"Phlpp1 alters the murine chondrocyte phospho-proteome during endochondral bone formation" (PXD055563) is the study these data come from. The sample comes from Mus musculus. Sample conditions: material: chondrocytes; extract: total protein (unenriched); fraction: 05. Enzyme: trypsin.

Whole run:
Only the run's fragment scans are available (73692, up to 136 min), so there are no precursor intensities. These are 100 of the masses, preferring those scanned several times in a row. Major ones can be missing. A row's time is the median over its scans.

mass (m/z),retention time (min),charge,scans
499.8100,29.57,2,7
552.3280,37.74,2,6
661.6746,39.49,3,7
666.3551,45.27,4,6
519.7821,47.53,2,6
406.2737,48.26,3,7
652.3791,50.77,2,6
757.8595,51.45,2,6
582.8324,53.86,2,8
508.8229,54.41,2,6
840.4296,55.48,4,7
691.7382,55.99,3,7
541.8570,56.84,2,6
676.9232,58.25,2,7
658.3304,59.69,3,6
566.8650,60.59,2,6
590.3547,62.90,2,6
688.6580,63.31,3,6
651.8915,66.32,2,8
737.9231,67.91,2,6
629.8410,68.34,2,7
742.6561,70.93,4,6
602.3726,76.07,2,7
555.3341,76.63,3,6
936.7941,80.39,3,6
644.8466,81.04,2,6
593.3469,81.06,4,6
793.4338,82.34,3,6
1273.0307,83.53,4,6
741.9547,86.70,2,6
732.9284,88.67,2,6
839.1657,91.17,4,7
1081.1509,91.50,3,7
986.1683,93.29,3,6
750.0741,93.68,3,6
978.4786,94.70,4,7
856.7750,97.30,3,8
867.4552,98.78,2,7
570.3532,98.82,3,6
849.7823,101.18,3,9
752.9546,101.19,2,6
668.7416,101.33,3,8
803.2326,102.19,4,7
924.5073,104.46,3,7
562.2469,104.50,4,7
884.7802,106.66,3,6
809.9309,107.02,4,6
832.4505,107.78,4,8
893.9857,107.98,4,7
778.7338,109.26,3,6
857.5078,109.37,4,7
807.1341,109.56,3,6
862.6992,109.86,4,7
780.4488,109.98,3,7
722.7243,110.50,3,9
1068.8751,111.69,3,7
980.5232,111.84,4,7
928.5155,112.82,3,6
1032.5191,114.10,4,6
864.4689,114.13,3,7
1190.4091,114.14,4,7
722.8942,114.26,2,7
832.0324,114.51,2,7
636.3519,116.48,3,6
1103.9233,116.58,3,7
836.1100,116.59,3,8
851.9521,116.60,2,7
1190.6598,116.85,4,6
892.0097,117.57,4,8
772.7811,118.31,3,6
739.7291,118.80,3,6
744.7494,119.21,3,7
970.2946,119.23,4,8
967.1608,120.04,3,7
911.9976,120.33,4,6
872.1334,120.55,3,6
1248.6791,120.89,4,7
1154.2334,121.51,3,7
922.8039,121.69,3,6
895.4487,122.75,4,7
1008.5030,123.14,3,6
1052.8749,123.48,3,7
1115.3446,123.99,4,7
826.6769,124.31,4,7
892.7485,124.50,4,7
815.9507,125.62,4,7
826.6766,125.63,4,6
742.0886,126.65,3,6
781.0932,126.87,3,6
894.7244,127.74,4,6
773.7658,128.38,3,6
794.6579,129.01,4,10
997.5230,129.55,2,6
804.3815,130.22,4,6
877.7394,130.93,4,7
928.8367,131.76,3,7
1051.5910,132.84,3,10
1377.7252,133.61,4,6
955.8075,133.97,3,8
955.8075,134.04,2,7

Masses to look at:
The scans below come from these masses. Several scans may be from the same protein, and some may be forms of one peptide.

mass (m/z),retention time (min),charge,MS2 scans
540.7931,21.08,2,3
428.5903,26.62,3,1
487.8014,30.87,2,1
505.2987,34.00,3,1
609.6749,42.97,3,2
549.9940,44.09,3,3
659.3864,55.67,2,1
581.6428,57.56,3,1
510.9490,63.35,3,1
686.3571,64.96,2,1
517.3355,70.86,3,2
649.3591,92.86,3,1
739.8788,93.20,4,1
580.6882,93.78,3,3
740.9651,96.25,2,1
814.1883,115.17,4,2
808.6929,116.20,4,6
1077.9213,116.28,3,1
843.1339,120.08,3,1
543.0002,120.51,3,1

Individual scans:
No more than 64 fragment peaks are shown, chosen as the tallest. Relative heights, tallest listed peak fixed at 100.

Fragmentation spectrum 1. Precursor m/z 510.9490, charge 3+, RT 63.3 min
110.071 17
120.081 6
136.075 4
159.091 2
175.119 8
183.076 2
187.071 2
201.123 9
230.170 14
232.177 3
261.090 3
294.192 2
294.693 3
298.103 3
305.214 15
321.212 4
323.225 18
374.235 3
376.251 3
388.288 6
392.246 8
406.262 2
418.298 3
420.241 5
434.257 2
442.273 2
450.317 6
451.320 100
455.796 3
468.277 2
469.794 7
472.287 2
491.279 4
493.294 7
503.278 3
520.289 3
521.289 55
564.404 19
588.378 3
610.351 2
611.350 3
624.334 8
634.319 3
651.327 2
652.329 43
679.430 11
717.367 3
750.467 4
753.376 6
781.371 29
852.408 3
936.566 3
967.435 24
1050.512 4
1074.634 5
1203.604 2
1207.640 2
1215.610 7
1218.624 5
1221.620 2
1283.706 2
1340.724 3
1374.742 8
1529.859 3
Top candidate: (tmtpro)-SEMEADIK(tmtpro)
Match confidence: 99%
From: Protein PALS2 (Pals2, Q9JLB0)
Peak assignments:
mz,ion
187.07,internal AD
261.09,internal EM
305.21,cleaved tag
392.25,b1
451.32,y1
493.29,a2
503.28,b2-H2O
521.29,b2
564.40,y2
624.33,a3
634.32,b3-H2O
652.33,b3
679.43,y3
750.47,y4
753.38,a4
781.37,b4
852.41,b5
967.44,b6

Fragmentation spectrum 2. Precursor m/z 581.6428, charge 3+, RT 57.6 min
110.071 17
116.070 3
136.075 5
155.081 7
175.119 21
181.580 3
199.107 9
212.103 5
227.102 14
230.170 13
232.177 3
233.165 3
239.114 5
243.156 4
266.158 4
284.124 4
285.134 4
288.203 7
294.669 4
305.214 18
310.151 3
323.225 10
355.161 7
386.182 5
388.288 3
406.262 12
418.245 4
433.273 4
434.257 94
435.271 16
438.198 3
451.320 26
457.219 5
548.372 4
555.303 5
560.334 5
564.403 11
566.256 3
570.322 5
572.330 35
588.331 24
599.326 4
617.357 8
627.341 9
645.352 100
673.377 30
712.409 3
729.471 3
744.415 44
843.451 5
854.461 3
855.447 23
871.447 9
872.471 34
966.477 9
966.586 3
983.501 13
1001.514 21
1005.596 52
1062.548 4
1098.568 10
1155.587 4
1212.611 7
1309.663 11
Top candidate: (tmtpro)-EPGGPEQATHFIR
Match confidence: 99%
From: Atrial natriuretic peptide receptor 2 (Npr2, Q6VVW5)
Peak assignments:
mz,ion
110.07,imm. H
155.08,internal PG
175.12,y1
199.11,internal PE-CO
212.10,internal PGG
227.10,internal PE
239.11,internal TH
284.12,internal GPE
285.13,internal HF
288.20,y2
305.21,cleaved tag
310.15,internal ATH
355.16,internal PEQ
386.18,internal THF
406.26,a1
418.25,y3-NH3
434.26,b1
435.27,y3
438.20,internal PGGPE
457.22,internal ATHF
555.30,y4-NH3
560.33,a3
566.26,internal PGGPEQ
570.32,b3-H2O
572.33,y4
588.33,b3
617.36,a4
627.34,b4-H2O
645.35,b4
673.38,y5
744.42,y6
843.45,a6
854.46,y7-H2O
855.45,y7-NH3
871.45,b6
872.47,y7
983.50,y8-H2O
1001.51,y8
1098.57,y9
1155.59,y10
1212.61,y11
1309.66,y12

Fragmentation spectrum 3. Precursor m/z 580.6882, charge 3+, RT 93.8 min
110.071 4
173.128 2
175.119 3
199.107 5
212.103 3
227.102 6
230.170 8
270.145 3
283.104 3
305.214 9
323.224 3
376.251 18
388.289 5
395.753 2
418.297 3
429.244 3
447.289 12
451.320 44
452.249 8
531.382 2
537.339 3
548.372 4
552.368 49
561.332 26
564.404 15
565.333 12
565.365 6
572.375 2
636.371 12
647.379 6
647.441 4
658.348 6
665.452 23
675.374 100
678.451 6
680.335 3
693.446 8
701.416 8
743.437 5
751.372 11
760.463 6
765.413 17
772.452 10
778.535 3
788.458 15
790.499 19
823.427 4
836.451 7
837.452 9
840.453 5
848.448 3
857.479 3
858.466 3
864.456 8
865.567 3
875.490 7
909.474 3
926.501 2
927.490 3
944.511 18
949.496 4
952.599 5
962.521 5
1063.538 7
Top candidate: (tmtpro)-AANNISSLLTK(tmtpro)
Match confidence: 99%
From: tRNA (guanine(6)-N(2))-methyltransferase THUMP3 (Thumpd3, P97770)
Peak assignments:
mz,ion
305.21,cleaved tag
376.25,b1
447.29,b2
451.32,y1
552.37,y2
561.33,b3
647.38,a4
647.44,y3-H2O
658.35,b4-NH3
665.45,y3
675.37,b4
760.46,a5
778.54,y4
788.46,b5
857.48,b6-H2O
858.47,b6-NH3
865.57,y5
875.49,b6
944.51,b7-H2O
952.60,y6
962.52,b7

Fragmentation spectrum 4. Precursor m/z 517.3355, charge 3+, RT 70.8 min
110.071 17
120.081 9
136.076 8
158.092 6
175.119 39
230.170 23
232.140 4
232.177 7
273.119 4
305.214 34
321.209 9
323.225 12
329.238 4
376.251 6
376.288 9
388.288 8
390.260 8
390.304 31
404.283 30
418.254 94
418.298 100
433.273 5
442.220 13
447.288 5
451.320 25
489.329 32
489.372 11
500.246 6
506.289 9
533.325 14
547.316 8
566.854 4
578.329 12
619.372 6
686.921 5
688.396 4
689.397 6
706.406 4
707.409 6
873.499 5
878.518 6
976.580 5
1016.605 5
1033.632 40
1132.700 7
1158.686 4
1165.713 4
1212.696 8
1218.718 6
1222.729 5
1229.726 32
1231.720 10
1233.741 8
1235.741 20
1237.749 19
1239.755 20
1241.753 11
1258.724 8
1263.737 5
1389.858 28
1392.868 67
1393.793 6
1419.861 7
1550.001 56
Top candidate: (tmtpro)-LVPESLK(tmtpro)R
Match confidence: 90%
From: Spartin (Spart, Q8R1X6)
Peak assignments:
mz,ion
158.09,y1-NH3
175.12,y1
305.21,cleaved tag
390.30,a1
418.30,b1
489.37,a2
566.85,y7++
1016.61,y6-NH3
1033.63,y6
1132.70,y7
1550.00,precursor

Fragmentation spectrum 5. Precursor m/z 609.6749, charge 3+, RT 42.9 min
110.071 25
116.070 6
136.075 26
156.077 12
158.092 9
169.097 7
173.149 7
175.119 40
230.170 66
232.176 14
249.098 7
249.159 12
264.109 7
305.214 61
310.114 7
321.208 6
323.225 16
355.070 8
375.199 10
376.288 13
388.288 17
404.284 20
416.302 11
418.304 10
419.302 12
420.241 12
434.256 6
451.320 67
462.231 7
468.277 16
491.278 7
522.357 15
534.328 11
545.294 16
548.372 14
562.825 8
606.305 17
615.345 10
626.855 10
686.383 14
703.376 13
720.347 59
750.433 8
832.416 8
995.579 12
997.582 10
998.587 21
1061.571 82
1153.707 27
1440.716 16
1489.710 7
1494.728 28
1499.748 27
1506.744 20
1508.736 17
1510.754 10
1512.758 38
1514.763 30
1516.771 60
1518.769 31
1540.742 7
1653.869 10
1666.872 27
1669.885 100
Top candidate: (tmtpro)-EEK(tmtpro)EQLSAER
Match confidence: 90%
From: Structural maintenance of chromosomes protein 3 (Smc3, Q9CW03)
Peak assignments:
mz,ion
158.09,y1-NH3
175.12,y1
305.21,cleaved tag
375.20,y3
434.26,b1
462.23,y4
545.29,b2-H2O
562.83,b4++
626.86,b5++
703.38,y6
832.42,y7

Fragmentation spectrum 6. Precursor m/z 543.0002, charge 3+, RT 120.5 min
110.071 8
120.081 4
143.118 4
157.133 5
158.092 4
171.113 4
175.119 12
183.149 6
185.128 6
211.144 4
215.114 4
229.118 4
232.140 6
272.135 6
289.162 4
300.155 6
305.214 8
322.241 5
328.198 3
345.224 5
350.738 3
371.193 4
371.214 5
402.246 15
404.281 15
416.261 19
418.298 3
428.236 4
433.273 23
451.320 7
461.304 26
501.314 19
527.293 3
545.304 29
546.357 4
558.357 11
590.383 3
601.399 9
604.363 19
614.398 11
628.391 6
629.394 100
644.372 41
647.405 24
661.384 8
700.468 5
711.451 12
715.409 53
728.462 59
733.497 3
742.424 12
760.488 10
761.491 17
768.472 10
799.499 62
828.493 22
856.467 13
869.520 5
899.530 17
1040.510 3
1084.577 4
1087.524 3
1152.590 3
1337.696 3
Top candidate: (tmtpro)-VGPAVALAVEALGR
Match confidence: 99%
From: Atrial natriuretic peptide receptor 2 (Npr2, Q6VVW5)
Peak assignments:
mz,ion
143.12,internal AV-CO
157.13,internal AL-CO
158.09,y1-NH3
171.11,internal AV
175.12,y1
185.13,internal AL
215.11,y2-NH3
229.12,internal VE
232.14,y2
300.16,internal AVE
305.21,cleaved tag
328.20,y3-NH3
345.22,y3
371.19,internal AVEA
404.28,b1
416.26,y4
461.30,b2
527.29,y5-H2O
545.30,y5
558.36,b3
601.40,a4
629.39,b4
644.37,y6
700.47,a5
715.41,y7
728.46,b5
799.50,b6
828.49,y8
899.53,y9

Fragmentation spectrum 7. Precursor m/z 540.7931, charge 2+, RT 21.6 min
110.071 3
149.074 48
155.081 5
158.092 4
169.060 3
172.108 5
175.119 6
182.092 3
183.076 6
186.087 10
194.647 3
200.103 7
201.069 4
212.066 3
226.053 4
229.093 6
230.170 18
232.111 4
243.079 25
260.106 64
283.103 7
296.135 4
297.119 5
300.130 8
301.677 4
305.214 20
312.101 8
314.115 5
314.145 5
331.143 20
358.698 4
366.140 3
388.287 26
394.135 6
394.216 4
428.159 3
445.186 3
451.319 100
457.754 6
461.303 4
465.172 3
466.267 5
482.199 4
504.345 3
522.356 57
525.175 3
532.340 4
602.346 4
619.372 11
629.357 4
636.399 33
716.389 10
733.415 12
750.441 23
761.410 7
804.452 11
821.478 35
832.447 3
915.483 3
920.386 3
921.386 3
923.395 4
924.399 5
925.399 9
Top candidate: MQANNAK(tmtpro)
Match confidence: 99%
From: Large ribosomal subunit protein eL29 (Rpl29, P47915)
Peak assignments:
mz,ion
158.09,internal AN-CO
172.11,internal QA-CO
186.09,internal AN
200.10,internal QA
229.09,internal NN
232.11,a2
243.08,b2-NH3
260.11,b2
300.13,internal ANN
305.21,cleaved tag
314.12,b3-NH3
314.15,internal QAN
331.14,b3
428.16,b4-NH3
445.19,b4
451.32,y1
504.35,y2-H2O
522.36,y2
619.37,y3-NH3
636.40,y3
733.42,y4-NH3
750.44,y4
804.45,y5-NH3
821.48,y5

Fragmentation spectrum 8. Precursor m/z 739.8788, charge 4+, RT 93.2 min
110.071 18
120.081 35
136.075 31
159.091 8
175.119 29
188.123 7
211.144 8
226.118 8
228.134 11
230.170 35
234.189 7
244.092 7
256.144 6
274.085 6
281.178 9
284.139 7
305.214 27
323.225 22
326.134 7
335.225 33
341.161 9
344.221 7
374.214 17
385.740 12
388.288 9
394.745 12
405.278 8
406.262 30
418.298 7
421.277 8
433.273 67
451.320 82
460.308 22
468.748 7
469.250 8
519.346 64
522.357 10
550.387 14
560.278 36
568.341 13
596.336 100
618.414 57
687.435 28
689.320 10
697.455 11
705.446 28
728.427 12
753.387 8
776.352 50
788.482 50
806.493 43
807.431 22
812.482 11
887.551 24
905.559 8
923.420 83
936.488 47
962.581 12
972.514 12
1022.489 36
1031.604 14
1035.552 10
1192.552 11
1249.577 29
Top candidate: (tmtpro)-QYPWGVVQVENENHC(cam)DFVK(tmtpro)
Match confidence: 99%
From: Septin-8 (Septin8, Q8CHH9) (or a close relative)
Peak assignments:
mz,ion
110.07,imm. H
120.08,imm. F
136.08,imm. Y
159.09,imm. W
305.21,cleaved tag
341.16,internal PWG
405.28,a1
433.27,b1
451.32,y1
550.39,y2
568.34,a2
596.34,b2
697.46,y3
812.48,y4
936.49,b5
972.51,y5
1035.55,b6

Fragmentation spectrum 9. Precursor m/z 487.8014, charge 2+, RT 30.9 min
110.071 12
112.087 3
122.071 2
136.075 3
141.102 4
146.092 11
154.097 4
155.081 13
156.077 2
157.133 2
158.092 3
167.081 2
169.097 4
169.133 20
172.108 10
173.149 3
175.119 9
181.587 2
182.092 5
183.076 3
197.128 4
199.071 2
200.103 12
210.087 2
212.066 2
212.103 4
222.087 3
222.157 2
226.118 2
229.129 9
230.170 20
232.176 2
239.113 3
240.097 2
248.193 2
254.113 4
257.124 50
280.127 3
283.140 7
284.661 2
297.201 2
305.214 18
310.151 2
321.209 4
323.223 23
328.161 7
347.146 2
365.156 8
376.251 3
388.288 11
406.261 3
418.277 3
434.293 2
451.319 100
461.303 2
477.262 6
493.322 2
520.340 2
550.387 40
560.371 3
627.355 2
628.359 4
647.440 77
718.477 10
Top candidate: GAQAPVK(tmtpro)
Match confidence: 85%
Competing matches: something else, 15%
From: Large ribosomal subunit protein eL29 (Rpl29, P47915)
Peak assignments:
mz,ion
141.10,internal AP-CO
169.10,internal AP
169.13,internal PV-CO
172.11,internal AQ-CO
197.13,internal PV
200.10,internal AQ
229.13,a3
239.11,b3-H2O
240.10,b3-NH3
257.12,b3
305.21,cleaved tag
310.15,b4-H2O
328.16,b4
434.29,y1-NH3
451.32,y1
550.39,y2
647.44,y3
718.48,y4

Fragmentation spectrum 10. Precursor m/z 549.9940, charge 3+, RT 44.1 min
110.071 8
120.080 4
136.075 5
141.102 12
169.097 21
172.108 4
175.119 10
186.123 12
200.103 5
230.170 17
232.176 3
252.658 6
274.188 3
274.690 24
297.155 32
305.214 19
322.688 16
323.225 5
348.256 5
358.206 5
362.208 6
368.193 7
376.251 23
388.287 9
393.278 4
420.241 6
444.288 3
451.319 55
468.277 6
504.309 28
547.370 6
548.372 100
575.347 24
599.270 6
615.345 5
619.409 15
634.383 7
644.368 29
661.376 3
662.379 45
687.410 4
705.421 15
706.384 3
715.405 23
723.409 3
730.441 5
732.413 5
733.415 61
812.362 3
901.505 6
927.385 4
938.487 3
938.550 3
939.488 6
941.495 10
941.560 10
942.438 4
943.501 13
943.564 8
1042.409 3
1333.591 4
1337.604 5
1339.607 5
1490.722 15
Top candidate: (tmtpro)-AQASAPAQAPK(tmtpro)
Match confidence: 99%
From: Large ribosomal subunit protein eL29 (Rpl29, P47915)
Peak assignments:
mz,ion
141.10,internal AP-CO
169.10,internal AP
172.11,internal QA-CO
200.10,internal QA
274.69,y2++
297.16,internal PAQ
305.21,cleaved tag
348.26,a1
368.19,internal APAQ
376.25,b1
451.32,y1
504.31,b2
548.37,y2
575.35,b3
619.41,y3
634.38,a4
644.37,b4-H2O
662.38,b4
705.42,a5
715.41,b5-H2O
730.44,y4-NH3
733.42,b5
901.51,b7

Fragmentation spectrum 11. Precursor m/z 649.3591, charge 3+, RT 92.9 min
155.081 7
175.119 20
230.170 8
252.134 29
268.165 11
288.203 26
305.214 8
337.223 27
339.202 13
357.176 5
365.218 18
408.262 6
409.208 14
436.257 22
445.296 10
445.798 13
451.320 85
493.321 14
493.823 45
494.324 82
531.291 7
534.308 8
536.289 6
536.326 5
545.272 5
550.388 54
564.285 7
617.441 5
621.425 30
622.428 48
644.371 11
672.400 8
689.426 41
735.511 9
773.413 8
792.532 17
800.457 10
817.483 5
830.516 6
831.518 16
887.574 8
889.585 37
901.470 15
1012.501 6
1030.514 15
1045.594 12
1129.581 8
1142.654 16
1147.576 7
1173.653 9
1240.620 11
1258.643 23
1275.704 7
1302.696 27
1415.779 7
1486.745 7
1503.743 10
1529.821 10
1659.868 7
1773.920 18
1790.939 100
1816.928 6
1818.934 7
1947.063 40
Top candidate: (tmtpro)-RLDQVEQELNELR
Match confidence: 99%
From: Structural maintenance of chromosomes protein 3 (Smc3, Q9CW03)
Peak assignments:
mz,ion
175.12,y1
288.20,y2
305.21,cleaved tag
357.18,internal LDQ
531.29,y4
644.37,y5
672.40,b3-NH3
689.43,b3
773.41,y6
800.46,b4-NH3
817.48,b4
901.47,y7
1012.50,y8-H2O
1030.51,y8
1045.59,b6
1129.58,y9
1173.65,b7
1240.62,y10-NH3
1302.70,b8
1415.78,b9
1529.82,b10

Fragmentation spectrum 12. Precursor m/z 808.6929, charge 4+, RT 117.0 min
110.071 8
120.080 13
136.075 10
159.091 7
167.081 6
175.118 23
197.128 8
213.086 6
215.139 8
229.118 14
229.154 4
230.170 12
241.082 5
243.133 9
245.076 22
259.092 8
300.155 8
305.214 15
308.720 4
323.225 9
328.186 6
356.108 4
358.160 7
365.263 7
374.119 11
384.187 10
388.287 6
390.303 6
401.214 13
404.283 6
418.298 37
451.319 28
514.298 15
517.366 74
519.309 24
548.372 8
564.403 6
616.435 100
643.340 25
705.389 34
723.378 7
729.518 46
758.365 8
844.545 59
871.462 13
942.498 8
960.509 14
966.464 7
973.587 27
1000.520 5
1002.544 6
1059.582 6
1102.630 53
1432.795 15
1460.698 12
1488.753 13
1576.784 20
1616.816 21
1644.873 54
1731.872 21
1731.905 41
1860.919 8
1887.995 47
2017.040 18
Top candidate: (tmtpro)-LVVLDEELEGVSPDELK(tmtpro)DELPER
Match confidence: 99%
From: Glia maturation factor beta (Gmfb, Q9CQI3)
Peak assignments:
mz,ion
175.12,y1
213.09,internal PD
215.14,internal EL-CO
229.12,internal LD
241.08,internal EE-H2O
243.13,internal EL
245.08,internal DE
259.09,internal EE
300.16,internal LEG
305.21,cleaved tag
328.19,internal VLD
356.11,internal DEE-H2O
358.16,internal LDE
374.12,internal DEE
384.19,y3-NH3
390.30,a1
401.21,y3
418.30,b1
514.30,y4
517.37,b2
616.44,b3
643.34,y5
729.52,b4
758.37,y6
844.55,b5
973.59,b6
1002.54,internal PDELK(tmtpro)D
1102.63,b7
1432.80,y9
1644.87,y11
1731.91,y12
1888.00,y14
2017.04,y15

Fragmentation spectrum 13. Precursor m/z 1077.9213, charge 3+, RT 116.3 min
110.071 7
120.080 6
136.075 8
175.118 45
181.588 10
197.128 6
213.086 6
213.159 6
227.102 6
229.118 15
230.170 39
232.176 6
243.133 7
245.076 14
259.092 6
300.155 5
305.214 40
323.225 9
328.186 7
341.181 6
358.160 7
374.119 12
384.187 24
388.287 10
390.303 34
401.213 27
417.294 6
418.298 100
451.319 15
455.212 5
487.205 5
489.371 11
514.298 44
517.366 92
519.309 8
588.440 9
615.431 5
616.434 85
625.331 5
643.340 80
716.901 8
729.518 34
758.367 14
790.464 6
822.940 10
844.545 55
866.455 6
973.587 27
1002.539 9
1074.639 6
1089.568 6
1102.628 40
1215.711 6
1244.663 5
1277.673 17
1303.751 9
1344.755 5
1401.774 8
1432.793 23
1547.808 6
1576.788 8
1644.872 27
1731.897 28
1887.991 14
Same neutral mass as scan 12, at another charge. Recurring here: scan 12's y3, y4, y5, y6, y9, y11, y12 and y14.
Top candidate: (tmtpro)-LVVLDEELEGVSPDELK(tmtpro)DELPER
Match confidence: 99%
From: Glia maturation factor beta (Gmfb, Q9CQI3)
Peak assignments:
mz,ion
175.12,y1
213.09,internal PD
213.16,internal VL
227.10,internal PE
229.12,internal LD
243.13,internal EL
245.08,internal DE
259.09,internal EE
300.16,internal LEG
305.21,cleaved tag
328.19,internal VLD
341.18,internal GVSP
358.16,internal LDE
374.12,internal DEE
384.19,y3-NH3
390.30,a1
401.21,y3
418.30,b1
455.21,internal PDEL
487.21,internal LDEE
489.37,a2
514.30,y4
517.37,b2
588.44,a3
616.43,b3
625.33,y5-H2O
643.34,y5
716.90,y9++
729.52,b4
758.37,y6
790.46,internal DELK(tmtpro)
822.94,y11++
844.55,b5
866.46,y12++
973.59,b6
1002.54,internal PDELK(tmtpro)D
1074.64,a7
1102.63,b7
1215.71,b8
1303.75,y8
1344.76,b9
1401.77,b10
1432.79,y9
1547.81,y10
1644.87,y11
1731.90,y12
1887.99,y14

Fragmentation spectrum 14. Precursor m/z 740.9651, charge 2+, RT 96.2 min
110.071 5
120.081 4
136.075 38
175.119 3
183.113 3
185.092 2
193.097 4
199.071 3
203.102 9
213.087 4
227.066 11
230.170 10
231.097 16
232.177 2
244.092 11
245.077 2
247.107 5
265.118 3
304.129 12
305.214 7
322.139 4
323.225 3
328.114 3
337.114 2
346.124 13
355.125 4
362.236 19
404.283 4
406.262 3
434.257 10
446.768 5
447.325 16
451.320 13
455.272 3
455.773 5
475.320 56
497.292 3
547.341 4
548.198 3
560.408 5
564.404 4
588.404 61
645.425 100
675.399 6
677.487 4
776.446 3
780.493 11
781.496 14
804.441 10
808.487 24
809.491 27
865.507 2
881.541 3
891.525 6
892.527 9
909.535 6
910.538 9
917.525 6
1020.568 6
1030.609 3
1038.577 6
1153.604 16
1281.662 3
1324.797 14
Top candidate: (tmtpro)-ELQELLK(tmtpro)
Match confidence: 85%
Competing matches: something else, 15%
From: Protein PALS2 (Pals2, Q9JLB0)
Peak assignments:
mz,ion
305.21,cleaved tag
406.26,a1
434.26,b1
451.32,y1
547.34,b2
564.40,y2
675.40,b3
677.49,y3
776.45,a4
804.44,b4
917.53,b5
1030.61,b6

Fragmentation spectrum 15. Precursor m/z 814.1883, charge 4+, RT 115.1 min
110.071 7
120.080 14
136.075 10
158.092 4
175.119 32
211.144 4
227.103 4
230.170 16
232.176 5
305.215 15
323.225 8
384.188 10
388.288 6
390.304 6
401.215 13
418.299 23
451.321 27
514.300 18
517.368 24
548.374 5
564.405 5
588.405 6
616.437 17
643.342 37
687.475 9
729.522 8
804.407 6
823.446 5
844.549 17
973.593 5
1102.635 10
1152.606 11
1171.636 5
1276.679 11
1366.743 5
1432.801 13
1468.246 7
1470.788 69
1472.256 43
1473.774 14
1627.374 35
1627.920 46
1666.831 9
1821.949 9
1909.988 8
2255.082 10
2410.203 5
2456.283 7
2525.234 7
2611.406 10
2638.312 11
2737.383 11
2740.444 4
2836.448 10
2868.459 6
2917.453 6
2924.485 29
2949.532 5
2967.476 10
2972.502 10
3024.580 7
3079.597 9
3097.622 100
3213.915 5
Relative to scan 12, this peptide measures about 21.98 Da heavier. Recurring here: that scan's b5, b6, b7, y1, y3, y4, y5 and y9. Shifted by that mass: that scan's y14 to 1909.99.
Top candidate: (tmtpro)-LVVLDEELEGVSPDELK(tmtpro)DELPER + a sodium ion in place of a proton (+21.982 Da) (site open)
Match confidence: 90%
From: Glia maturation factor beta (Gmfb, Q9CQI3)
Peak assignments:
mz,ion
158.09,y1-NH3
175.12,y1
305.22,cleaved tag
384.19,y3-NH3
390.30,a1
401.22,y3
418.30,b1
514.30,y4
517.37,b2
616.44,b3
643.34,y5
729.52,b4
844.55,b5
973.59,b6
1102.64,b7
1432.80,y9
1627.37,precursor++
1821.95,b14
1909.99,y14
2410.20,y18
2525.23,y19
2611.41,b18
2638.31,y20
2737.38,y21
2740.44,b19
2836.45,y22

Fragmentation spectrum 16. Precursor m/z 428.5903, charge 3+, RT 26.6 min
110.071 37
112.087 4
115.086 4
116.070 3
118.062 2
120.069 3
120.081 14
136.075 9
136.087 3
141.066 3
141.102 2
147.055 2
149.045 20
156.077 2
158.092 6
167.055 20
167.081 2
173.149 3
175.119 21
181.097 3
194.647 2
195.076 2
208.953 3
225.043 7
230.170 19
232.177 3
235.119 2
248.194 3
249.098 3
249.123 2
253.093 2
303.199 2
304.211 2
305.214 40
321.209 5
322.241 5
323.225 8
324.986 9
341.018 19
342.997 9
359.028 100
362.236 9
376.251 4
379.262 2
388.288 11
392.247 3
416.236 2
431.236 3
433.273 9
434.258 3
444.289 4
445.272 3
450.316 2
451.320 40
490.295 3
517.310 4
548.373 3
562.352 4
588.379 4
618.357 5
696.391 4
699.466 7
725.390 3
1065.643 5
Top candidate: (tmtpro)-ANQSAGK(tmtpro)
Match confidence: 80%
Competing matches: something else, 20%
From: tRNA (guanine(6)-N(2))-methyltransferase THUMP3 (Thumpd3, P97770), if the peptide is right
Peak assignments:
mz,ion
305.21,cleaved tag
376.25,b1
451.32,y1
490.30,b2
562.35,y3-NH3
618.36,b3

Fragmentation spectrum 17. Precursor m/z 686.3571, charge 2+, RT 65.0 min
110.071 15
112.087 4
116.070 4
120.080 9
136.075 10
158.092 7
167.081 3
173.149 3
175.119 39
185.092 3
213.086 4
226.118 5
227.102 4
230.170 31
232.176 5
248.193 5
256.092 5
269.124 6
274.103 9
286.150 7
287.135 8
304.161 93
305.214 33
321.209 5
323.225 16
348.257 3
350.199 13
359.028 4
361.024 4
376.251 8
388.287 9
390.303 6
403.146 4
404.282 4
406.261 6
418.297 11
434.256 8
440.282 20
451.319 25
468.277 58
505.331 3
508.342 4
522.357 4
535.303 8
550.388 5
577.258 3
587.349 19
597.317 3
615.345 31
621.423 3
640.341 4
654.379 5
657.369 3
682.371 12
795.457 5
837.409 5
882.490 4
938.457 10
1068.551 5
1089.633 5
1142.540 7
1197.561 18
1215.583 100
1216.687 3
Top candidate: (tmtpro)-ETFLSADER
Match confidence: 99%
From: Phosphoinositide 3-kinase regulatory subunit 4 (Pik3r4, Q8VD65)
Peak assignments:
mz,ion
112.09,imm. R-NH3
120.08,imm. F
158.09,y1-NH3
175.12,y1
256.09,internal SAD-H2O
274.10,internal SAD
286.15,y2-H2O
287.14,y2-NH3
304.16,y2
305.21,cleaved tag
403.15,internal SADE
406.26,a1
434.26,b1
535.30,b2
577.26,y5
654.38,a3
682.37,b3
795.46,b4
837.41,y7
882.49,b5
938.46,y8
1068.55,b7

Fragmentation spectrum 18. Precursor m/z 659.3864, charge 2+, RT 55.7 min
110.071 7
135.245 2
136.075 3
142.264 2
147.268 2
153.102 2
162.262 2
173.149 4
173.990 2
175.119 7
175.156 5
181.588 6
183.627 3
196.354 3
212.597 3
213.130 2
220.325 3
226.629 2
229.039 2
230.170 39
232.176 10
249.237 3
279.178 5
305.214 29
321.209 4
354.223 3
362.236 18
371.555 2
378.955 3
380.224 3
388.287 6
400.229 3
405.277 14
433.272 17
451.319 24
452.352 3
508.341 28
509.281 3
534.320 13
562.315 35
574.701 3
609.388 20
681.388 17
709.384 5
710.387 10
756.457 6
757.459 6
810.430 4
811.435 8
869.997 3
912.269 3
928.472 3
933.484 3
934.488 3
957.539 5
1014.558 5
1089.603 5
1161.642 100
Top candidate: (tmtpro)-GAEFTGK(tmtpro)
Match confidence: 99%
From: Spartin (Spart, Q8R1X6)
Peak assignments:
mz,ion
305.21,cleaved tag
362.24,b1
405.28,a2
433.27,b2
451.32,y1
508.34,y2
534.32,a3
562.32,b3
609.39,y3
681.39,a4
709.38,b4
756.46,y4
810.43,b5

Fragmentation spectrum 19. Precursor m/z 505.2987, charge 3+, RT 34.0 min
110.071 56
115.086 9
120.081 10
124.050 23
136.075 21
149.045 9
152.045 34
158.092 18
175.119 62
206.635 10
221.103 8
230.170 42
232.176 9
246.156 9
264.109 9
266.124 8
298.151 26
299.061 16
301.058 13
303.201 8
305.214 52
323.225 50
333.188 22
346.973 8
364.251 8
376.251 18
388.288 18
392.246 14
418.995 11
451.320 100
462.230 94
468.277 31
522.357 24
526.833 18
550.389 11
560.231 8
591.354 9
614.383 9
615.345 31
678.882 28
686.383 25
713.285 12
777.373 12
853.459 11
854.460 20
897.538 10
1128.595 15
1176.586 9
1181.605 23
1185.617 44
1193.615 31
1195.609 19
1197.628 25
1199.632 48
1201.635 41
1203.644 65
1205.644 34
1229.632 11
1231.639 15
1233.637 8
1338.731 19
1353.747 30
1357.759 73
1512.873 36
Top candidate: (tmtpro)-K(tmtpro)TVDESAR
Match confidence: 99%
From: Protein PALS2 (Pals2, Q9JLB0)
Peak assignments:
mz,ion
158.09,y1-NH3
175.12,y1
246.16,y2
305.21,cleaved tag
333.19,y3
462.23,y4
526.83,b4++
560.23,y5-NH3
591.35,b5++
777.37,y7

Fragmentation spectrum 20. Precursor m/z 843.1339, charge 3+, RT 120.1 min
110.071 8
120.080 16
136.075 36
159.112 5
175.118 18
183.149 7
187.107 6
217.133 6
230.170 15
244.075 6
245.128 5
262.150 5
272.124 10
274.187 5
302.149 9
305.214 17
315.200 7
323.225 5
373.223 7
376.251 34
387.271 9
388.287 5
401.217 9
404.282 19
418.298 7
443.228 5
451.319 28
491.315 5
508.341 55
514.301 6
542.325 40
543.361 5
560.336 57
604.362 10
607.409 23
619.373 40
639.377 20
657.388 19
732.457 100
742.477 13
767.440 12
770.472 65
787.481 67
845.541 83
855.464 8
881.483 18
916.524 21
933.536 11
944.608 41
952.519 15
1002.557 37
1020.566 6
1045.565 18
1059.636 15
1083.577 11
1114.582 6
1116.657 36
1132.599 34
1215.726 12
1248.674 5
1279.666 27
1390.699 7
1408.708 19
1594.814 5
Top candidate: (tmtpro)-VSQLLVDGVC(cam)TVANC(cam)VGK(tmtpro)
Match confidence: 99%
From: Spartin (Spart, Q8R1X6)
Peak assignments:
mz,ion
272.12,internal VDG
305.21,cleaved tag
404.28,b1
451.32,y1
491.32,b2
508.34,y2
607.41,y3
619.37,b3
732.46,b4
767.44,y4
845.54,b5
881.48,y5
944.61,b6
952.52,y6
1059.64,b7
1116.66,b8
1215.73,b9

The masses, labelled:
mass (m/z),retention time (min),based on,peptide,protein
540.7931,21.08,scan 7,MQANNAK(tmtpro),Rpl29
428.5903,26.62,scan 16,(tmtpro)-ANQSAGK(tmtpro) (uncertain),"Thumpd3, if the peptide is right"
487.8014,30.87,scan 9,GAQAPVK(tmtpro),Rpl29
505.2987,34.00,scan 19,(tmtpro)-K(tmtpro)TVDESAR,Pals2
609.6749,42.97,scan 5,(tmtpro)-EEK(tmtpro)EQLSAER,Smc3
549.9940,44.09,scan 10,(tmtpro)-AQASAPAQAPK(tmtpro),Rpl29
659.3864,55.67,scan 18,(tmtpro)-GAEFTGK(tmtpro),Spart
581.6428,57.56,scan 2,(tmtpro)-EPGGPEQATHFIR,Npr2
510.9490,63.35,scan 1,(tmtpro)-SEMEADIK(tmtpro),Pals2
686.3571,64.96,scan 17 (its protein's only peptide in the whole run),(tmtpro)-ETFLSADER,Pik3r4 (rests on one peptide)
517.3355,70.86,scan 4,(tmtpro)-LVPESLK(tmtpro)R,Spart
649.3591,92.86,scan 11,(tmtpro)-RLDQVEQELNELR,Smc3
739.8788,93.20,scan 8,(tmtpro)-QYPWGVVQVENENHC(cam)DFVK(tmtpro),Septin8 (or a close relative)
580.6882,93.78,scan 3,(tmtpro)-AANNISSLLTK(tmtpro),Thumpd3
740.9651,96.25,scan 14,(tmtpro)-ELQELLK(tmtpro),Pals2
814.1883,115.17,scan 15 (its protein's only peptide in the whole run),(tmtpro)-LVVLDEELEGVSPDELK(tmtpro)DELPER + a sodium ion in place of a proton (+21.982 Da) (site open),Gmfb (rests on one peptide)
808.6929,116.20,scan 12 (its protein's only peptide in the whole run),(tmtpro)-LVVLDEELEGVSPDELK(tmtpro)DELPER,Gmfb (rests on one peptide)
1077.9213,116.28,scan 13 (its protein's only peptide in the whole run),(tmtpro)-LVVLDEELEGVSPDELK(tmtpro)DELPER,Gmfb (rests on one peptide)
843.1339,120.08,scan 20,(tmtpro)-VSQLLVDGVC(cam)TVANC(cam)VGK(tmtpro),Spart
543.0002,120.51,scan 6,(tmtpro)-VGPAVALAVEALGR,Npr2

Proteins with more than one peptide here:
- Scans 1, 14 and 19: 3 peptides of Protein PALS2 (Pals2, Q9JLB0). These scans cover residues 188-194, 406-413 and 501-508 of its 553 residues.
- Scans 2 and 6: 2 peptides of Atrial natriuretic peptide receptor 2 (Npr2, Q6VVW5). These scans cover residues 45-58 and 206-218 of its 1047 residues.
- Scans 4, 18 and 20: 3 peptides of Spartin (Spart, Q8R1X6). These scans cover residues 445-451, 494-511 and 524-531 of its 671 residues.
- Scans 5 and 11: 2 peptides of Structural maintenance of chromosomes protein 3 (Smc3, Q9CW03). These scans cover residues 286-295 and 839-851 of its 1217 residues.
- Scans 7, 9 and 10: 3 peptides of Large ribosomal subunit protein eL29 (Rpl29, P47915). These scans cover residues 57-63, 135-145 and 152-158 of its 160 residues.